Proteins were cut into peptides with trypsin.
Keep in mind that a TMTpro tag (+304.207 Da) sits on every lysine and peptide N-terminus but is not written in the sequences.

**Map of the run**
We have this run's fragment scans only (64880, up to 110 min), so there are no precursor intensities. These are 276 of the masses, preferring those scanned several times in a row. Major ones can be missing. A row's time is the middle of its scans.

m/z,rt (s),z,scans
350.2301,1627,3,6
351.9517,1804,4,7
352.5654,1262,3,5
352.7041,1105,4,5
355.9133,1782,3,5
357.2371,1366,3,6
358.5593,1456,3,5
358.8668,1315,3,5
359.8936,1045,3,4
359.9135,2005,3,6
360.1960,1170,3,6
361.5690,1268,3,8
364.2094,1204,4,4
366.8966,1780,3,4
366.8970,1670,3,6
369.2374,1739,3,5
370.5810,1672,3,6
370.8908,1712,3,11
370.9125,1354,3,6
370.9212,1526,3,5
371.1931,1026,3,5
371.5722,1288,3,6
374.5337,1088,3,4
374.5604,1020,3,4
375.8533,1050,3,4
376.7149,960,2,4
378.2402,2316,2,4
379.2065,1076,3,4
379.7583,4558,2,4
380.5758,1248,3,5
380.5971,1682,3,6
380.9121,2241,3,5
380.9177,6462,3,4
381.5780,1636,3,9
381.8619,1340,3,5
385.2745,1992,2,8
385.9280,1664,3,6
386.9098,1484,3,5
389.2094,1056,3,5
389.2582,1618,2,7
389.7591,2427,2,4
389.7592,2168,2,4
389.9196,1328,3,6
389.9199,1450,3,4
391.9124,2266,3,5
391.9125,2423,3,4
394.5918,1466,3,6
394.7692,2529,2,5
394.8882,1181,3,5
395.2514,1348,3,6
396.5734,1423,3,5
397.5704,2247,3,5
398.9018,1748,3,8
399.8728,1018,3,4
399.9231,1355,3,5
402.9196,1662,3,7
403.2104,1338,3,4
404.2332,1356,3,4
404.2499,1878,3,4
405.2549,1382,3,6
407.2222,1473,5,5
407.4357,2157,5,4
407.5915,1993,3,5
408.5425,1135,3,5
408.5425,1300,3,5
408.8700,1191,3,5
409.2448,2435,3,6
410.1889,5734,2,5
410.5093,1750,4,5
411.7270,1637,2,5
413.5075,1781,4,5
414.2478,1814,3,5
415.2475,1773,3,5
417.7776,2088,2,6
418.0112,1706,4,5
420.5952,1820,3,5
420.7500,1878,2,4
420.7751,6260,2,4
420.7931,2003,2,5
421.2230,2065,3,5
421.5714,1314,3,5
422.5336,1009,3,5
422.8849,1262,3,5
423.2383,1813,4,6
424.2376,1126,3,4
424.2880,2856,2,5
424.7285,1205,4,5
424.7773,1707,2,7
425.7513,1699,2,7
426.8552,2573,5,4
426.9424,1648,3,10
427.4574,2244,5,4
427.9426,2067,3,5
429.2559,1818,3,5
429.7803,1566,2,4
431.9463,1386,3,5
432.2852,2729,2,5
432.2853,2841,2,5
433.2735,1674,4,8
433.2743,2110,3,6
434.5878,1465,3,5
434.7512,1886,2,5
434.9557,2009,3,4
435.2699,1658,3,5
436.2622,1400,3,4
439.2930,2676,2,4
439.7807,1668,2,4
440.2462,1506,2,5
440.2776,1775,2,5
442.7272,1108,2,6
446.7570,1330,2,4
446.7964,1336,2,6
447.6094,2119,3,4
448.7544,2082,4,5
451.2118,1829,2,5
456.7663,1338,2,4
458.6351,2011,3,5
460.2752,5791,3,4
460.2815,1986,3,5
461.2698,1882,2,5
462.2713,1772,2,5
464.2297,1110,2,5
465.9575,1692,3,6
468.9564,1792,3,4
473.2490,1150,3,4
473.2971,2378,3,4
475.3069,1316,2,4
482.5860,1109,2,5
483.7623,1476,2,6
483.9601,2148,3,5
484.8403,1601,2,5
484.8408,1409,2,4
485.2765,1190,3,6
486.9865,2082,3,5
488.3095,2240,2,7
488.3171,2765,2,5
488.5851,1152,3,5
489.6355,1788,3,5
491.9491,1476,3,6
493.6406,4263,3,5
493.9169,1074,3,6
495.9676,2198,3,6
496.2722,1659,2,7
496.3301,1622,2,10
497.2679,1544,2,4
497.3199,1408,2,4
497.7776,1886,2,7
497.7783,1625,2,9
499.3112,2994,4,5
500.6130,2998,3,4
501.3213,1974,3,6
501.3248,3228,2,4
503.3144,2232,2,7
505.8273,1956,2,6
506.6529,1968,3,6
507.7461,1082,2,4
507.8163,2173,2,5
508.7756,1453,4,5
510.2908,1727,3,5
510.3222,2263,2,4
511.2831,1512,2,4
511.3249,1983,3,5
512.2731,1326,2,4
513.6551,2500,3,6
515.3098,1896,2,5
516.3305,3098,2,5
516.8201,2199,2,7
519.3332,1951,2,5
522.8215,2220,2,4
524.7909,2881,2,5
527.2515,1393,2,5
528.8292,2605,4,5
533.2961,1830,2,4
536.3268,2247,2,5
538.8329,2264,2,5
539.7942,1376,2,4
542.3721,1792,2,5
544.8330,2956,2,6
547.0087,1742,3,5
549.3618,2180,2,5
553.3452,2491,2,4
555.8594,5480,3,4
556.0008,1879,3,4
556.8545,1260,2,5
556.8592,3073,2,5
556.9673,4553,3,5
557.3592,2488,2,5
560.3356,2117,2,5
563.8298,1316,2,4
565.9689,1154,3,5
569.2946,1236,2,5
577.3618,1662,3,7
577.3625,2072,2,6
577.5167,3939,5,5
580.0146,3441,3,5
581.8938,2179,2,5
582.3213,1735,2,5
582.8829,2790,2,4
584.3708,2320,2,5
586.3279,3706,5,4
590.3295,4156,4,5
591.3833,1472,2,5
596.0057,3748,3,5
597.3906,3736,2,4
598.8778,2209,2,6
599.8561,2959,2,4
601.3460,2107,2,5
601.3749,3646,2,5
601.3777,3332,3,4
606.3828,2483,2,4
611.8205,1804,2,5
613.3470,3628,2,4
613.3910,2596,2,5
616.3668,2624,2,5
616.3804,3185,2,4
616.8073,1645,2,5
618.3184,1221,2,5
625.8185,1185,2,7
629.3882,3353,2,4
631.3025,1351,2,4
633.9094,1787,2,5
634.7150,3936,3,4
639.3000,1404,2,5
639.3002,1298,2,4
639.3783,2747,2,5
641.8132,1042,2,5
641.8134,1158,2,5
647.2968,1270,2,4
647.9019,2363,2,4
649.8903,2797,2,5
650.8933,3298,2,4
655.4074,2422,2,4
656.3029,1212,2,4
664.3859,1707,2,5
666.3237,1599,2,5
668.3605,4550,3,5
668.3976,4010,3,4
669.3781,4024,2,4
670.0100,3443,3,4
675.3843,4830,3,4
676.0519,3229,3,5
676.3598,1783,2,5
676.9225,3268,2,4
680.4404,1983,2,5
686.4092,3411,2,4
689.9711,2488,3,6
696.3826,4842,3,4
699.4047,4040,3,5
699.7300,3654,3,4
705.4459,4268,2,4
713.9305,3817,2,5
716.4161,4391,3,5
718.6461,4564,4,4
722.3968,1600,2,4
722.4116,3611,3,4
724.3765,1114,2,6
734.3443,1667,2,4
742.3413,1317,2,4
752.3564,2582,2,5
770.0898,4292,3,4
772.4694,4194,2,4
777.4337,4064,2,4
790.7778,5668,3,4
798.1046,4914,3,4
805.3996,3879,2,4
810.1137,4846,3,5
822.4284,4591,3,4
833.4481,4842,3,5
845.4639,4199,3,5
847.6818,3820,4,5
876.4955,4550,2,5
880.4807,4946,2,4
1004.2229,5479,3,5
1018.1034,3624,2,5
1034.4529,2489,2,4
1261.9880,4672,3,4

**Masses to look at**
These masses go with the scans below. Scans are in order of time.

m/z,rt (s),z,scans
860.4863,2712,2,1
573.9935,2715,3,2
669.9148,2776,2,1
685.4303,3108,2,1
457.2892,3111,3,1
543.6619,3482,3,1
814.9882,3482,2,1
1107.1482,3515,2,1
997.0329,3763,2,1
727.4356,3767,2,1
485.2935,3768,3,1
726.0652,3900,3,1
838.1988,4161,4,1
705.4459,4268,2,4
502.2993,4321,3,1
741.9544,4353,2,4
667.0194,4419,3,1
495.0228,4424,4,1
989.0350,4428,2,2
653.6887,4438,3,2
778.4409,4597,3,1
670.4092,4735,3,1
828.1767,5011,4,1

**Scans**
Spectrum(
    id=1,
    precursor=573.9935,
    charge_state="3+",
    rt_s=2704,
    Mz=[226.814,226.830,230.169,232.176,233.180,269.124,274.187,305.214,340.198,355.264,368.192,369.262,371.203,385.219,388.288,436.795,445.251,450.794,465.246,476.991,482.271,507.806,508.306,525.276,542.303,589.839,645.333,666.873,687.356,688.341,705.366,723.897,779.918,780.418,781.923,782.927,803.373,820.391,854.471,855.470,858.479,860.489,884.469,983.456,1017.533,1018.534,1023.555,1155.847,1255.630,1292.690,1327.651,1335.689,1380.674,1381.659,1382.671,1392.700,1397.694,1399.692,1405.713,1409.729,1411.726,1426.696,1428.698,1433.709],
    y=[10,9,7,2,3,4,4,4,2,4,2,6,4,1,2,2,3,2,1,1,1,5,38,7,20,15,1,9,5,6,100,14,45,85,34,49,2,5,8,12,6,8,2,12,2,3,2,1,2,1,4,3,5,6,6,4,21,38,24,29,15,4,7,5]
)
Peak assignments: internal PGN (269.124), y2 (274.187), intact tag (305.214), internal PGNV (368.192), b1^2 (369.262), y3-NH3 (371.203), y4 (445.251), b2^2 (450.794), b3^2 (508.306), y5-NH3 (525.276), y5 (542.303), b4^2 (589.839), b6^2 (666.873), y6-NH3 (688.341), y6 (705.366), b7^2 (723.897), y7-NH3 (803.373), y7 (820.391), precursor^2 (860.489), y8 (983.456)
ID: KYDYPGNVR - very strong, 99%

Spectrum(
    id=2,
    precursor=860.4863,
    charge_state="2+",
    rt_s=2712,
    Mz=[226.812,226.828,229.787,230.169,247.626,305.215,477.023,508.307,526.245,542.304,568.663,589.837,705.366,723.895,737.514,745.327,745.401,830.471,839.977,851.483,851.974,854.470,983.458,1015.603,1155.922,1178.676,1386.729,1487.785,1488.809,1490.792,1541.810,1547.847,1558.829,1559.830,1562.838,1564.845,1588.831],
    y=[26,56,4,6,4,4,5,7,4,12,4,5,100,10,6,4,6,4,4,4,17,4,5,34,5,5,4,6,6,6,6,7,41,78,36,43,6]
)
Same neutral mass as scan 1, in a different charge state and at about the same time. Recurring here: scan 1's b4^2, b7^2, y5, y6 and y8.
Peak assignments: intact tag (305.215), y5 (542.304), b4^2 (589.837), y6 (705.366), b7^2 (723.895), b1 (737.514), precursor-H2O^2 (851.483), precursor-NH3^2 (851.974), y8 (983.458), b3 (1015.603), b4 (1178.676)
ID: KYDYPGNVR - strong, 95%

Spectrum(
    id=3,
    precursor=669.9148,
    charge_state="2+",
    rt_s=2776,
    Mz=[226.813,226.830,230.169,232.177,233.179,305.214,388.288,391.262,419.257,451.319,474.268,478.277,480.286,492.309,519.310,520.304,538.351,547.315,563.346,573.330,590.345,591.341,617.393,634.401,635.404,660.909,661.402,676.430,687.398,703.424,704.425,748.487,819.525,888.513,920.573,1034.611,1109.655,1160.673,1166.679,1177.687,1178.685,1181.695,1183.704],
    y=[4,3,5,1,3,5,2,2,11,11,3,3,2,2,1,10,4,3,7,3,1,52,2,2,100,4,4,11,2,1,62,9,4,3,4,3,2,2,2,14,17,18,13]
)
Peak assignments: intact tag (305.214), a1 (391.262), b1 (419.257), y1 (451.319), a2 (492.309), b2 (520.304), y2 (538.351), a3 (563.346), b3-H2O (573.330), b3 (591.341), y3-H2O (617.393), y3 (635.404), precursor-H2O^2 (660.909), precursor-NH3^2 (661.402), a4 (676.430), b4-NH3 (687.398), b4 (704.425), y4 (748.487), y5 (819.525), b6 (888.513), y6 (920.573)
ID: NTAIPSK - very strong, 99%

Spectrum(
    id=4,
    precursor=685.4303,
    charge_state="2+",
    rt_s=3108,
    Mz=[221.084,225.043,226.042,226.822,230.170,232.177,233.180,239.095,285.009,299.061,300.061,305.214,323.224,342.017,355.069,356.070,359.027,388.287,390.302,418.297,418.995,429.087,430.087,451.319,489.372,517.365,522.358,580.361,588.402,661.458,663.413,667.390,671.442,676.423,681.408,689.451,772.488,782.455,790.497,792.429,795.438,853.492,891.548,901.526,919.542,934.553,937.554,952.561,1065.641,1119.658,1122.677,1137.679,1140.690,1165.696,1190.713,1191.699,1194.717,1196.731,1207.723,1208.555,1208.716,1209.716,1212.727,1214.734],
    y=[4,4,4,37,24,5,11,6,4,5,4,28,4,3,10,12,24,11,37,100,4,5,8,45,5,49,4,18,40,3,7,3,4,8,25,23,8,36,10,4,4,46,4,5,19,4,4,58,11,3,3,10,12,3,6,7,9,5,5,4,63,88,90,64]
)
Peak assignments: intact tag (305.214), a1 (390.302), b1 (418.297), y1 (451.319), a2 (489.372), b2 (517.365), y2 (580.361), b3 (588.402), a4 (661.458), b4-H2O (671.442), precursor-H2O^2 (676.423), y3 (681.408), b4 (689.451), b5-H2O (772.488), y4 (782.455), b5 (790.497), y5 (853.492), a6 (891.548), b6-H2O (901.526), b6 (919.542), y6-H2O (934.553), y6 (952.561)
ID: IVATTEK - very strong, 99%

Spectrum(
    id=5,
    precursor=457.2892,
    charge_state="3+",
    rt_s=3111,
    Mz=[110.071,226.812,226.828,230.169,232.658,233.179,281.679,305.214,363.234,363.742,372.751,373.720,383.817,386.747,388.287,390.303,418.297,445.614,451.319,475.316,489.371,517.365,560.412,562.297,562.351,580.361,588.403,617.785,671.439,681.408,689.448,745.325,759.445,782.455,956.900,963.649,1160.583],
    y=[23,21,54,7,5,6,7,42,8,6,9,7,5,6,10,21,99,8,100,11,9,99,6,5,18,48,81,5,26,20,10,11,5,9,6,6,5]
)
Same neutral mass as scan 4, at another charge and at about the same time. The peaks in common include that scan's b1, b2, b3, b4, y1, y2, y3 and y4.
Peak assignments: y2-H2O^2 (281.679), intact tag (305.214), a1 (390.303), b1 (418.297), y1 (451.319), a2 (489.371), b2 (517.365), a3 (560.412), y2-H2O (562.351), y2 (580.361), b3 (588.403), b4-H2O (671.439), y3 (681.408), b4 (689.448), y4 (782.455)
ID: IVATTEK - very strong, 99%

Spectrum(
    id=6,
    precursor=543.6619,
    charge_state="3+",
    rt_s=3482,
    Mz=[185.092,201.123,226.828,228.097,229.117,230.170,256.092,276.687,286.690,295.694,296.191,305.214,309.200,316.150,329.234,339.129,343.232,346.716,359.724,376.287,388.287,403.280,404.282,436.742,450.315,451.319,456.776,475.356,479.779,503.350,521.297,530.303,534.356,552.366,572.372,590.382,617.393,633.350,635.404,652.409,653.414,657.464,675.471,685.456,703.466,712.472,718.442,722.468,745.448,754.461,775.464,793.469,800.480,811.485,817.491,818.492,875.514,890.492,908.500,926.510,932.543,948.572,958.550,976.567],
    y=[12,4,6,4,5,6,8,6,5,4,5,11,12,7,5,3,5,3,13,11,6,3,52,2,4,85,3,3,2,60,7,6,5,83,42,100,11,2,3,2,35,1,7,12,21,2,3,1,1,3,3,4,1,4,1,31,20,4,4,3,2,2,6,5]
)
Peak assignments: internal SI (201.123), internal ID (229.117), y2^2 (276.687), intact tag (305.214), internal SID (316.150), a1 (376.287), b1 (404.282), y1 (451.319), a2 (475.356), b2 (503.350), y2-H2O (534.356), y2 (552.366), b3-H2O (572.372), b3 (590.382), y3-H2O (635.404), y3 (653.414), a4 (675.471), b4-H2O (685.456), b4 (703.466), y4 (754.461), y5-H2O (793.469), b5-H2O (800.480), y5 (811.485), b5 (818.492), b6 (875.514), y6-H2O (908.500), y6 (926.510), a7 (948.572), b7-H2O (958.550), b7 (976.567)
ID: VVSIDGTTTK - very strong, 99%

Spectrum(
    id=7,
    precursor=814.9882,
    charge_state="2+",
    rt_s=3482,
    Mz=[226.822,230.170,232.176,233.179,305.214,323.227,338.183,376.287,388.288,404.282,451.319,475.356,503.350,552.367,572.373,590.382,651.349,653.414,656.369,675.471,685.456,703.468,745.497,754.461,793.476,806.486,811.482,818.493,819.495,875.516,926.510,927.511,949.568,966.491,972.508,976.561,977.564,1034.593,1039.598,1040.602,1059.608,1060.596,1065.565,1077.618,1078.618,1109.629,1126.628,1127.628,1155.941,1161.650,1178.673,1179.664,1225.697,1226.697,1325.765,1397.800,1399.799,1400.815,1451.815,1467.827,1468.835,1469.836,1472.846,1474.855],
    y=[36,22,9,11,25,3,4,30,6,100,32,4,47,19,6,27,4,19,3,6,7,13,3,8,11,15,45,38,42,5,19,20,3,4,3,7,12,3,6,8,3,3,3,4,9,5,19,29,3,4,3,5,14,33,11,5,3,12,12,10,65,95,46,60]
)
The same neutral mass as scan 6, at another charge and at about the same time. Shared peaks include that scan's b6, b7, y1, y2, y3, y4, y5 and y6.
Peak assignments: intact tag (305.214), a1 (376.287), b1 (404.282), y1 (451.319), a2 (475.356), b2 (503.350), y2 (552.367), b3-H2O (572.373), b3 (590.382), y3 (653.414), a4 (675.471), b4-H2O (685.456), b4 (703.468), y4 (754.461), y5-H2O (793.476), y5 (811.482), b5 (818.493), b6 (875.516), y6 (926.510), y6+i (927.511), b7 (976.561), y7 (1039.598), b8-H2O (1059.608), b8 (1077.618), y8 (1126.628), y9 (1225.697)
ID: VVSIDGTTTK - very strong, 99%

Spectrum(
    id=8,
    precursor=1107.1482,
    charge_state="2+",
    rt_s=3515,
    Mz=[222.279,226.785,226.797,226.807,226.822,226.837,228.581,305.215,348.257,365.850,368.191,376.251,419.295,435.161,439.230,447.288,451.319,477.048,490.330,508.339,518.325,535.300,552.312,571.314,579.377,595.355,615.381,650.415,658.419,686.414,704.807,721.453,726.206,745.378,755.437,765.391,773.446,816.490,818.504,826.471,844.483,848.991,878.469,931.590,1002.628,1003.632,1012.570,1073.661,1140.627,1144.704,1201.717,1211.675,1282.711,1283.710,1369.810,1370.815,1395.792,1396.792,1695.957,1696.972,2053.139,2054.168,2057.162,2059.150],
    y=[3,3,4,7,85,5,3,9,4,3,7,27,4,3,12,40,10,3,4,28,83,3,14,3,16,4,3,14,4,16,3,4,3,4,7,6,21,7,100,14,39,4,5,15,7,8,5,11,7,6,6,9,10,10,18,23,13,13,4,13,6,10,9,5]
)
Peak assignments: intact tag (305.215), a1 (348.257), internal PAGAA (368.191), b1 (376.251), a2 (419.295), internal PAGAAA (439.230), b2 (447.288), y1 (451.319), a3 (490.330), y2 (508.339), b3 (518.325), y3 (579.377), b4 (615.381), y4 (650.415), a5 (658.419), b5 (686.414), y5 (721.453), b6-H2O (755.437), b6 (773.446), a7 (816.490), y6 (818.504), b7-H2O (826.471), b7 (844.483), y7 (931.590), y8 (1002.628), y8+i (1003.632), b9 (1012.570), y9 (1073.661), b11 (1140.627), y10 (1144.704), y11 (1201.717), b12 (1211.675), b13 (1282.711), b13+i (1283.710), y13 (1369.810), y13+i (1370.815), b14 (1395.792), b14+i (1396.792), y17 (1695.957)
ID: AAAPASAPAGAAALPAAAGK - very strong, 99%

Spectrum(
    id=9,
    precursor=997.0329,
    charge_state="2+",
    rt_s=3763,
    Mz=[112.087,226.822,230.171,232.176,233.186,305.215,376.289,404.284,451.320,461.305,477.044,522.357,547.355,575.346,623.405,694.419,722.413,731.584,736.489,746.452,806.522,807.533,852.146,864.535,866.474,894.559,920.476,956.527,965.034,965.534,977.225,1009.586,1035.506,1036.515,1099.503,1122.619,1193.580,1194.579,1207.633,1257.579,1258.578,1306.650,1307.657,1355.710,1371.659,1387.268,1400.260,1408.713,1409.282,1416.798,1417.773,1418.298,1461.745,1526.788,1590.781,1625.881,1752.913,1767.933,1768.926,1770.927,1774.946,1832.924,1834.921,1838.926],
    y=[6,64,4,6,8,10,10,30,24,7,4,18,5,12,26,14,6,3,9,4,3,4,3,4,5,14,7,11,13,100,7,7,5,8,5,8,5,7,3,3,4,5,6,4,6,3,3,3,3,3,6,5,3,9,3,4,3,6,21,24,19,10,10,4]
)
Peak assignments: intact tag (305.215), a1 (376.289), b1 (404.284), y1 (451.320), b2 (461.305), y2 (522.357), a3 (547.355), b3 (575.346), y3 (623.405), a4 (694.419), b4 (722.413), y4 (736.489), y5 (807.533), y6 (894.559), b6-CH4SO (920.476), precursor-CH4SO^2 (965.034), y7 (1009.586), b7-CH4SO (1035.506), b7 (1099.503), b9-CH4SO (1193.580), b9-CH4SO+i (1194.579), b9 (1257.579), b9+i (1258.578)
ID: VGNFM[+15.9949]DDSAITAK - very strong, 99%

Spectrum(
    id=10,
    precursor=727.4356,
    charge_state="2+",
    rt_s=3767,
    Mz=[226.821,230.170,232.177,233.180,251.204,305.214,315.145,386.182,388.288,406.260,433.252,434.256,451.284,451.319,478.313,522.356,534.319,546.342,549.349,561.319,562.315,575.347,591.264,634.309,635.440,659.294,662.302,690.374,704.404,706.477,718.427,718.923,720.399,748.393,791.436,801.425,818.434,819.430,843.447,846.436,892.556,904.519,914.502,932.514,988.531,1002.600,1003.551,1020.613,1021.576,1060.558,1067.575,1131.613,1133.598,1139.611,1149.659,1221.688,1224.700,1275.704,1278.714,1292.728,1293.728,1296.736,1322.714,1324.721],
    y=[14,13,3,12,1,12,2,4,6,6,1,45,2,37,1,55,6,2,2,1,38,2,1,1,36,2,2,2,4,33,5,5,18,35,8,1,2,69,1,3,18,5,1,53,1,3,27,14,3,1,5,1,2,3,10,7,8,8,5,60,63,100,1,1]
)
Peak assignments: intact tag (305.214), internal QW (315.145), internal QWA (386.182), a1 (406.260), b1 (434.256), y1 (451.319), y2 (522.356), a2 (534.319), b2 (562.315), y3 (635.440), y4 (706.477), precursor-H2O^2 (718.427), precursor-NH3^2 (718.923), a3 (720.399), b3 (748.393), a4 (791.436), b4-H2O (801.425), b4 (819.430), y5 (892.556), a5 (904.519), b5-H2O (914.502), b5 (932.514), b6 (1003.551), y6 (1020.613)
ID: EQWAIAK - very strong, 99%

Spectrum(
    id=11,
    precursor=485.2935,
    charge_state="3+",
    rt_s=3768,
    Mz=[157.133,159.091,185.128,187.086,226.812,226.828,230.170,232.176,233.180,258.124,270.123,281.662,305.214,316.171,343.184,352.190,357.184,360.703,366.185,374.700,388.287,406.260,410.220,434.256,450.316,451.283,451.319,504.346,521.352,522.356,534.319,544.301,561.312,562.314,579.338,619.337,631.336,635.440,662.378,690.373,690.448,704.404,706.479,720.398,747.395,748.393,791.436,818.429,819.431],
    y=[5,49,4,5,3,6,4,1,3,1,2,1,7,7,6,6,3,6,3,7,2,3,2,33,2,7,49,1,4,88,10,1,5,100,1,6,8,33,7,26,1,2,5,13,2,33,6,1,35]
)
Same neutral mass as scan 10, at another charge and at about the same time. The peaks in common include that scan's b1, b2, b3, b4, y1, y2, y3 and y4.
Peak assignments: internal AI-CO (157.133), immonium W (159.091), internal AI (185.128), internal WA (258.124), intact tag (305.214), a1 (406.260), b1 (434.256), y1 (451.319), y2-H2O (504.346), y2 (522.356), a2 (534.319), b2-H2O (544.301), b2 (562.314), y3 (635.440), y4 (706.479), a3 (720.398), b3 (748.393), a4 (791.436), b4 (819.431)
ID: EQWAIAK - very strong, 99%

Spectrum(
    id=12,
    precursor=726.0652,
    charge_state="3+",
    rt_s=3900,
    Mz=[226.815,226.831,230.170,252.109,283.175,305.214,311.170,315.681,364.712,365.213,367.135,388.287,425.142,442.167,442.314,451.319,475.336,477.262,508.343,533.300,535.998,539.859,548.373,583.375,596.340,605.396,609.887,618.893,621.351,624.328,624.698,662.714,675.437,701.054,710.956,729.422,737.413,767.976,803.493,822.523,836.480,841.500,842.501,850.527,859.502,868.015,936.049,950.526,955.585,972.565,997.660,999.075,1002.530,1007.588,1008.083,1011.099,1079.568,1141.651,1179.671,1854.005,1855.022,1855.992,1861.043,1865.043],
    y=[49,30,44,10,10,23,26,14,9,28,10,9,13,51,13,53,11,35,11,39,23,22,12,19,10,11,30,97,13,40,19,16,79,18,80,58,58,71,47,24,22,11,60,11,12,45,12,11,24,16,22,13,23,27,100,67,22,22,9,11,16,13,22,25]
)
Peak assignments: intact tag (305.214), internal HND (367.135), y4-NH3 (425.142), y4 (442.167), b3^2 (475.336), b4^2 (539.859), b5^2 (583.375), b6-H2O^2 (609.887), b6^2 (618.893), b7^2 (675.437), b8^2 (710.956), b9^2 (767.976), b10^2 (803.493), b11-NH3^2 (859.502), b11^2 (868.015)
ID: KVLESAIANAEHNDG - very strong, 99%

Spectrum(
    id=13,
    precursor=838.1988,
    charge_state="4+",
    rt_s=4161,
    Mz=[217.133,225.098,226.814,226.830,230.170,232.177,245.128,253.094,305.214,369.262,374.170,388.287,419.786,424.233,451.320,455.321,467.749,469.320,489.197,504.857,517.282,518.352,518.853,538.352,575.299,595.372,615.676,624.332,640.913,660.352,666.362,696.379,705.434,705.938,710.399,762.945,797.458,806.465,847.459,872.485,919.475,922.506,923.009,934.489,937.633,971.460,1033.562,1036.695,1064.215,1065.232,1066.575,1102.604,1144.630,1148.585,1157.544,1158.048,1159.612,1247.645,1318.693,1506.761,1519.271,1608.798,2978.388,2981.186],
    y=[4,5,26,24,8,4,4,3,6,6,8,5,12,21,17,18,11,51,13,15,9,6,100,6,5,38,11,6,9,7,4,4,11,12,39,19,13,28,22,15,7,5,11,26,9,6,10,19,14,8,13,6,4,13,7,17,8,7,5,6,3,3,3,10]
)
Peak assignments: internal PF-CO (217.133), internal SH (225.098), internal PF (245.128), internal HD (253.094), intact tag (305.214), b1^2 (369.262), internal PFE (374.170), b2^2 (419.786), y5^2 (424.233), y1 (451.320), y6^2 (467.749), b3^2 (469.320), internal PFED (489.197), y7^2 (517.282), b4^2 (518.853), y2 (538.352), y3 (595.372), y9^2 (624.332), b6^2 (640.913), b7^2 (705.434), b7^2+i (705.938), y4 (710.399), b8^2 (762.945), b9-H2O^2 (797.458), b9^2 (806.465), y5 (847.459), b11^2 (922.506), b11^2+i (923.009), y6 (934.489), b3 (937.633), y7 (1033.562), b4 (1036.695), y8 (1148.585), y19^2 (1157.544), y19^2+i (1158.048), y9 (1247.645), y10 (1318.693), y12 (1506.761)
ID: KTVVPFEDSMTSTAVDVSHDGSK - very strong, 99%

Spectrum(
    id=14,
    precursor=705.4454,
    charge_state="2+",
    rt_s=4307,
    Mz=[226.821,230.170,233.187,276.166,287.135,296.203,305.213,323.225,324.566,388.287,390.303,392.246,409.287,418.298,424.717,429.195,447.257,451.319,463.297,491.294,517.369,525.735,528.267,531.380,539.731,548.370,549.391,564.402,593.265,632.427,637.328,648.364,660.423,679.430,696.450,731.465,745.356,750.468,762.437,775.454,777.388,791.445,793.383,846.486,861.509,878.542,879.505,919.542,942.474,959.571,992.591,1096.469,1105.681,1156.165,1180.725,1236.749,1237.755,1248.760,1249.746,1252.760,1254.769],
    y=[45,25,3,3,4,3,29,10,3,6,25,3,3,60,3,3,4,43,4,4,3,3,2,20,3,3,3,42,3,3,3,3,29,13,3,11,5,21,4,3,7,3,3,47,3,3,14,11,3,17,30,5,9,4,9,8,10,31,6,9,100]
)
Peak assignments: intact tag (305.213), a1 (390.303), b1 (418.298), internal LEAD (429.195), y1 (451.319), b2 (531.380), y2 (564.402), a3 (632.427), b3 (660.423), y3 (679.430), b4 (731.465), y4 (750.468), b5 (846.486), y5 (879.505), b6 (959.571), y6 (992.591)
ID: ILEADLK - very strong, 99%

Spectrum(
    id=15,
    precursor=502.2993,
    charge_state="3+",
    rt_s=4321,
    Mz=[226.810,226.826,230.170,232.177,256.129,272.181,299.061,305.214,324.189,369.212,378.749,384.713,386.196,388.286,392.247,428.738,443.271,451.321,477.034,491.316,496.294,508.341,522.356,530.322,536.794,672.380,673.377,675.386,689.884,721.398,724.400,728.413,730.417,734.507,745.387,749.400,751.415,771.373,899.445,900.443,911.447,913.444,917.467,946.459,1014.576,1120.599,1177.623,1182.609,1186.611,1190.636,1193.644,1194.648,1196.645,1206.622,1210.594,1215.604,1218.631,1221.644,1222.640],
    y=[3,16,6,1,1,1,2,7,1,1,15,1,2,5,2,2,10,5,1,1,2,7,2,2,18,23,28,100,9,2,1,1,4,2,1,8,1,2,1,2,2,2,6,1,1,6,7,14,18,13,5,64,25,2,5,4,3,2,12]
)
Peak assignments: intact tag (305.214), b1 (392.247), y5^2 (443.271), y1 (451.321), b2 (491.316), precursor-H2O^3 (496.294), y2 (508.341), y4 (734.507), b4 (771.373), y6 (1014.576)
ID: SVEEILGK, carrying a sodium ion in place of a proton (+21.982 Da) at an undetermined site - weak, 40%

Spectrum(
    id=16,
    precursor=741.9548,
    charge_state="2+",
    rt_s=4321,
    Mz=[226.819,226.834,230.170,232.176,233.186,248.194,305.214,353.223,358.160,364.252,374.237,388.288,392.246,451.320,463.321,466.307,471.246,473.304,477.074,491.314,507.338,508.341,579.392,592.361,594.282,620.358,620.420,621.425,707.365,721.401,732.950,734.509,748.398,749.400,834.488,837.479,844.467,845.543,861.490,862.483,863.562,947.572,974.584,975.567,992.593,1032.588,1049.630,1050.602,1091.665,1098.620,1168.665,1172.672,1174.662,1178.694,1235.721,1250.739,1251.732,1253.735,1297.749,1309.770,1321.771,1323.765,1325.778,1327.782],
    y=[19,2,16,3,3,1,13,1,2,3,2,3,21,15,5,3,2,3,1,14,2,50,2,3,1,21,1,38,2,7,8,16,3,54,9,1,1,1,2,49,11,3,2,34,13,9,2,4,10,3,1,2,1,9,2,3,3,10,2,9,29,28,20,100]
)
Peak assignments: intact tag (305.214), internal VEE (358.160), a1 (364.252), b1 (392.246), y1 (451.320), a2 (463.321), internal VEEI (471.246), b2-H2O (473.304), b2 (491.314), y2 (508.341), a3 (592.361), b3 (620.358), y3 (621.425), a4 (721.401), precursor-H2O^2 (732.950), y4 (734.509), b4 (749.400), a5 (834.488), b5-H2O (844.467), y5-H2O (845.543), b5 (862.483), a6 (947.572), y6-H2O (974.584), b6 (975.567), y6 (992.593), b7 (1032.588), y7 (1091.665)
ID: SVEEILGK - very strong, 99%

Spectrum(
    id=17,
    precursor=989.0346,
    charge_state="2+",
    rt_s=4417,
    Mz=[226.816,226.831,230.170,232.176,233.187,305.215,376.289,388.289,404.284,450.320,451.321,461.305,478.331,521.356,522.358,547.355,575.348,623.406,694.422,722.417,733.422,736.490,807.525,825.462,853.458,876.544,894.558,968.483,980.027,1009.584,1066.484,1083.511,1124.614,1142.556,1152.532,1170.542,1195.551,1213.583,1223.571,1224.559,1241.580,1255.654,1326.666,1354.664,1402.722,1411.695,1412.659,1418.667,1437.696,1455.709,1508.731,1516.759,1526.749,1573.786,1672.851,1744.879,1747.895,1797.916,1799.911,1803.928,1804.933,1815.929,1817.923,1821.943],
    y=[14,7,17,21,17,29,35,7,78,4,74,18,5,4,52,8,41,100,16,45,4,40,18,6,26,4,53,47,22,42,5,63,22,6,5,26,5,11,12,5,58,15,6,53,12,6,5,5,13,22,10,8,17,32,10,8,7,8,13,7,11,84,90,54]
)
Against scan 9, the neutral mass is about 16.00 Da lighter. Recurring here: that scan's b4, y1, y2, y3, y4, y5, y6 and y7. Shifted by that mass: scan 9's b7 to 1083.511, b9 to 1241.580.
Peak assignments: intact tag (305.215), a1 (376.289), b1 (404.284), y1 (451.321), b2 (461.305), y2 (522.358), a3 (547.355), b3 (575.348), y3 (623.406), a4 (694.422), b4 (722.417), y4 (736.490), y5 (807.525), a5 (825.462), b5 (853.458), y6-H2O (876.544), y6 (894.558), b6 (968.483), precursor-H2O^2 (980.027), y7 (1009.584), b7-NH3 (1066.484), b7 (1083.511), y8 (1124.614), b8-H2O (1152.532), b8 (1170.542), a9 (1213.583), b9-H2O (1223.571), b9-NH3 (1224.559), b9 (1241.580), y9 (1255.654), a10 (1326.666), b10 (1354.664), y10 (1402.722), b11-H2O (1437.696), b11 (1455.709), b12-H2O (1508.731), y11 (1516.759), b12 (1526.749), y12 (1573.786)
ID: VGNFMDDSAITAK - very strong, 99%

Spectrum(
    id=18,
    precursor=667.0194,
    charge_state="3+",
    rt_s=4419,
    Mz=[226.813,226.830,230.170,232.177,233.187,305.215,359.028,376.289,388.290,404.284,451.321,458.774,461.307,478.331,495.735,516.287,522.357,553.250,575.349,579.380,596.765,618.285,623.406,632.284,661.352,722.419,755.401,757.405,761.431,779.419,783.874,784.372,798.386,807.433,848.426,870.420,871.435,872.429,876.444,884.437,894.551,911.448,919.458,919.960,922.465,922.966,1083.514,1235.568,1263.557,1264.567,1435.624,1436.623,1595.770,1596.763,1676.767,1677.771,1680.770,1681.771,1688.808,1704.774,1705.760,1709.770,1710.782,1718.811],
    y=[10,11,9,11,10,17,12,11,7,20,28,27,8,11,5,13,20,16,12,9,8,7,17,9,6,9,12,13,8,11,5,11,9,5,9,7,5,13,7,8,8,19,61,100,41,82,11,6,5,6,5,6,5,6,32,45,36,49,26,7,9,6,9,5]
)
Peak assignments: no assignments
ID: unassigned

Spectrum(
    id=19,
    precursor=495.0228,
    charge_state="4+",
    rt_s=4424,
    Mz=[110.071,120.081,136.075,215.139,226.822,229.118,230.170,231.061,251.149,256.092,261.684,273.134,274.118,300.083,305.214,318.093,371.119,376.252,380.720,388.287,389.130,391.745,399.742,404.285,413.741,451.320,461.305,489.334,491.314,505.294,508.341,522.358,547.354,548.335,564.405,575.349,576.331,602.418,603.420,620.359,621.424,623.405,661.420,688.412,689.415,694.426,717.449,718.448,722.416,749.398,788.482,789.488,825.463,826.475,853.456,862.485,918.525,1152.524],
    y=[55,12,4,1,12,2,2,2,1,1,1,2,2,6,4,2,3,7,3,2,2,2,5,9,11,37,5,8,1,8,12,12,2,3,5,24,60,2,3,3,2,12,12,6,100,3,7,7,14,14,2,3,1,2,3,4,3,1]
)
Same neutral mass as scan 17, at another charge and at about the same time. Shared peaks include scan 17's b1, b2, b3, b4, b5, y1, y2 and y3.
Peak assignments: immonium F (120.081), y2^2 (261.684), internal DDS-H2O (300.083), intact tag (305.214), internal DDS (318.093), internal DDSA (389.130), b1 (404.285), y1 (451.320), b2 (461.305), y7^2 (505.294), y2 (522.358), a3 (547.354), b3 (575.349), y3 (623.405), a4 (694.426), b4 (722.416), a5 (825.463), b5 (853.456), b8-H2O (1152.524)
ID: VGNFMDDSAITAK - very strong, 99%

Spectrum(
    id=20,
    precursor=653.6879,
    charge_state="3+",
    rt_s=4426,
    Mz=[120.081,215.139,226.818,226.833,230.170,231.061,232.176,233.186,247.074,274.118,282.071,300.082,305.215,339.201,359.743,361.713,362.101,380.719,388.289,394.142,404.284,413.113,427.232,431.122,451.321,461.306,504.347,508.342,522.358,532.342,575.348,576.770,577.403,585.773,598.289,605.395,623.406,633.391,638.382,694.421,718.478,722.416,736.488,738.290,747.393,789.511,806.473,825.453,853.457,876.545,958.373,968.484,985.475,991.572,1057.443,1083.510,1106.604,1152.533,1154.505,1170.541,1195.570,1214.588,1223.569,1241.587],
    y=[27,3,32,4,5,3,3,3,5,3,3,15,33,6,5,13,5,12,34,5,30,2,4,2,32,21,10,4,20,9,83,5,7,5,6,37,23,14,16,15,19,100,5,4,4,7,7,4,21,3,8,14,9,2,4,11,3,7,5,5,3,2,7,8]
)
Against scan 17, the neutral mass is about 18.01 Da lighter. Recurring here: that scan's b4, b5, b6, b7, b8, b9, y1 and y2. Shifted by that mass: that scan's y3 to 605.395, y4 to 718.478, y5 to 789.511, y6 to 876.545, y7 to 991.572.
Peak assignments: immonium F (120.081), internal DD (231.061), internal MD (247.074), intact tag (305.215), internal AIT[-18.0106]A (339.201), y4^2 (359.743), internal MDD (362.101), internal FMD (394.142), b1 (404.284), y1 (451.321), b2 (461.306), y2-H2O (504.347), y2 (522.358), b3 (575.348), y3 (605.395), a4 (694.421), y4 (718.478), b4 (722.416), y5 (789.511), b5 (853.457), y6 (876.545), b6 (968.484), y7 (991.572), b7 (1083.510), y8 (1106.604), b8-H2O (1152.533), b8 (1170.541), b9-H2O (1223.569), b9 (1241.587)
ID: VGNFMDDSAIT[-18.0106]AK - strong, 85%

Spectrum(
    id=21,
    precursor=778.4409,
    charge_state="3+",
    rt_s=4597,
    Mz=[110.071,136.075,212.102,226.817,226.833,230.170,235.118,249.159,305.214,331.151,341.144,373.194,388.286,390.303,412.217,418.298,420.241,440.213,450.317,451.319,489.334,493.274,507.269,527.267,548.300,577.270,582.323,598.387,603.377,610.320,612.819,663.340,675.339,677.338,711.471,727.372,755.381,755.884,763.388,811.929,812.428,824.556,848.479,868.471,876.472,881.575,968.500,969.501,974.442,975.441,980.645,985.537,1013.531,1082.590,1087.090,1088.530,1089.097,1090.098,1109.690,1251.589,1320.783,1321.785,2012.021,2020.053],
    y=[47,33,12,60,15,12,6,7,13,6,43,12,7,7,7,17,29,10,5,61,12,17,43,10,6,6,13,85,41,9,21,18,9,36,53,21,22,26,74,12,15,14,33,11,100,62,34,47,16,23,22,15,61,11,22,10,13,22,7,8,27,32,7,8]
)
Peak assignments: immonium H (110.071), internal PN (212.102), internal HP (235.118), intact tag (305.214), internal PNE (341.144), b1 (420.241), internal PNEV (440.213), y1 (451.319), b7^2 (507.269), b2 (548.300), y2 (598.387), internal PNEVGL (610.320), b9^2 (612.819), b10^2 (677.338), y3 (711.471), b12^2 (755.381), b12^2+i (755.884), b5 (763.388), b13^2 (811.929), b13^2+i (812.428), y4 (824.556), a6 (848.479), b14^2 (868.471), b6 (876.472), y5 (881.575), y6 (980.645), a7 (985.537), b7 (1013.531), y7 (1109.690), y9 (1320.783), y9+i (1321.785)
ID: DQGTGIHPNEVGLLFK - very strong, 99%
Another precursor seems to contribute: IANYSDIYINDAFGASHR (3+, m/z 777.73): b2 (489.334), y5 (527.267), b3 (603.377), b6 (968.500), y9 (974.442)

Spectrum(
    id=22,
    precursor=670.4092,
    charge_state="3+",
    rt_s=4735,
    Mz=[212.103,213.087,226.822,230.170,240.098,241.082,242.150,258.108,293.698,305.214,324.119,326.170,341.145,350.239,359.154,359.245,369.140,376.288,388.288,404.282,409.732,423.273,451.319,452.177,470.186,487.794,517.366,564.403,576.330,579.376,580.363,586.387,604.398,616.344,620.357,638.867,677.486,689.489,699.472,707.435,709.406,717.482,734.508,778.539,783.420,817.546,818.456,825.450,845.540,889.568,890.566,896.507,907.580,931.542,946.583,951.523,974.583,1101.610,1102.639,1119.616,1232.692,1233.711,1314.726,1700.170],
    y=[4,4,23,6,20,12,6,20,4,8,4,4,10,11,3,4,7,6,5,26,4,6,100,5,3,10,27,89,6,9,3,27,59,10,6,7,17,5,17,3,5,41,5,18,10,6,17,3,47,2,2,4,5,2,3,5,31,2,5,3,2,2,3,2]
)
Peak assignments: internal QE-H2O (240.098), internal LQ (242.150), internal QE (258.108), intact tag (305.214), internal QET-H2O (341.145), internal QET (359.154), a1 (376.288), b1 (404.282), y1 (451.319), b2 (517.366), y2 (564.403), b3-H2O (586.387), b3 (604.398), y3 (677.486), a4 (689.489), b4-H2O (699.472), b4 (717.482), y4 (778.539), a5 (817.546), b5 (845.540), y5-H2O (889.568), y5-H2O+i (890.566), y5 (907.580), a6 (946.583), b6 (974.583), b7 (1102.639), b9-H2O (1314.726)
ID: VLSLQEQETLIK - very strong, 99%

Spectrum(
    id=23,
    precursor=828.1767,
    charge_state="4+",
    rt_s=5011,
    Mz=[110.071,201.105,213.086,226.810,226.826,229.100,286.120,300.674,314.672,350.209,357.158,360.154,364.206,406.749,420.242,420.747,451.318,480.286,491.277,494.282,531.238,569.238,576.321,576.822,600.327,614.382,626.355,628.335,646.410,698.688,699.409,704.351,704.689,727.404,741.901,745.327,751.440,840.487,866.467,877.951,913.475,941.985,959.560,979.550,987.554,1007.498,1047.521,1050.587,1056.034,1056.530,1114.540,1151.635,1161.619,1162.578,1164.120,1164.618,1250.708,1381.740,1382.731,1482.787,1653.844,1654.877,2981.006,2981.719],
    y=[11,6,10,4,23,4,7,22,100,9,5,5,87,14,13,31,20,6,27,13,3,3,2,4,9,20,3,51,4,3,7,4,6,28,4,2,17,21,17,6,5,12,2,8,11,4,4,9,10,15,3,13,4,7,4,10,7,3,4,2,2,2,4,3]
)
Peak assignments: immonium H (110.071), internal PM-CO (201.105), internal PD (213.086), internal PM (229.100), internal PMG (286.120), b3^2 (314.672), internal PMGA (357.158), internal FPD (360.154), b4^2 (364.206), b1 (420.242), b5^2 (420.747), y1 (451.318), b2 (491.277), b6^2 (494.282), internal PDPMGA (569.238), y7^2 (576.321), b8^2 (600.327), y2 (614.382), b3 (628.335), a4 (699.409), y17^3 (704.351), y17^3+i (704.689), b4 (727.404), y10^2 (741.901), y3 (751.440), b5 (840.487), y4 (866.467), y13^2 (877.951), y14^2 (913.475), y15^2 (941.985), a6 (959.560), y5 (979.550), b6 (987.554), y16^2 (1007.498), y17-NH3^2 (1047.521), y6 (1050.587), y17^2 (1056.034), y17^2+i (1056.530), y7 (1151.635), y8 (1250.708), y9 (1381.740), y9+i (1382.731), y10 (1482.787), y12 (1653.844)
ID: DAHVIFPDPMGATGNTMVTAIDHYK - very strong, 99%

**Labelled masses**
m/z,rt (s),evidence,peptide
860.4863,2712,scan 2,KYDYPGNVR
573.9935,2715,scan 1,KYDYPGNVR
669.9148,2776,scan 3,NTAIPSK
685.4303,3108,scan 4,IVATTEK
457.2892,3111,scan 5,IVATTEK
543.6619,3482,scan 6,VVSIDGTTTK
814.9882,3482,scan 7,VVSIDGTTTK
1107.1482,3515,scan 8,AAAPASAPAGAAALPAAAGK
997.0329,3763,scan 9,VGNFM[+15.9949]DDSAITAK
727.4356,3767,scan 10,EQWAIAK
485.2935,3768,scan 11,EQWAIAK
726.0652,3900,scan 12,KVLESAIANAEHNDG
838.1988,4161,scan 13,KTVVPFEDSMTSTAVDVSHDGSK
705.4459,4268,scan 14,ILEADLK
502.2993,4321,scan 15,SVEEILGK with a sodium ion in place of a proton (+21.982 Da); the site is not settled (only a guess)
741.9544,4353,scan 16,SVEEILGK
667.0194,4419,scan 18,unlabelled
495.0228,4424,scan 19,VGNFMDDSAITAK
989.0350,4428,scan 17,VGNFMDDSAITAK
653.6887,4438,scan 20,VGNFMDDSAIT[-18.0106]AK
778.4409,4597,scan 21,DQGTGIHPNEVGLLFK
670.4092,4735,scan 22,VLSLQEQETLIK
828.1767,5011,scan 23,DAHVIFPDPMGATGNTMVTAIDHYK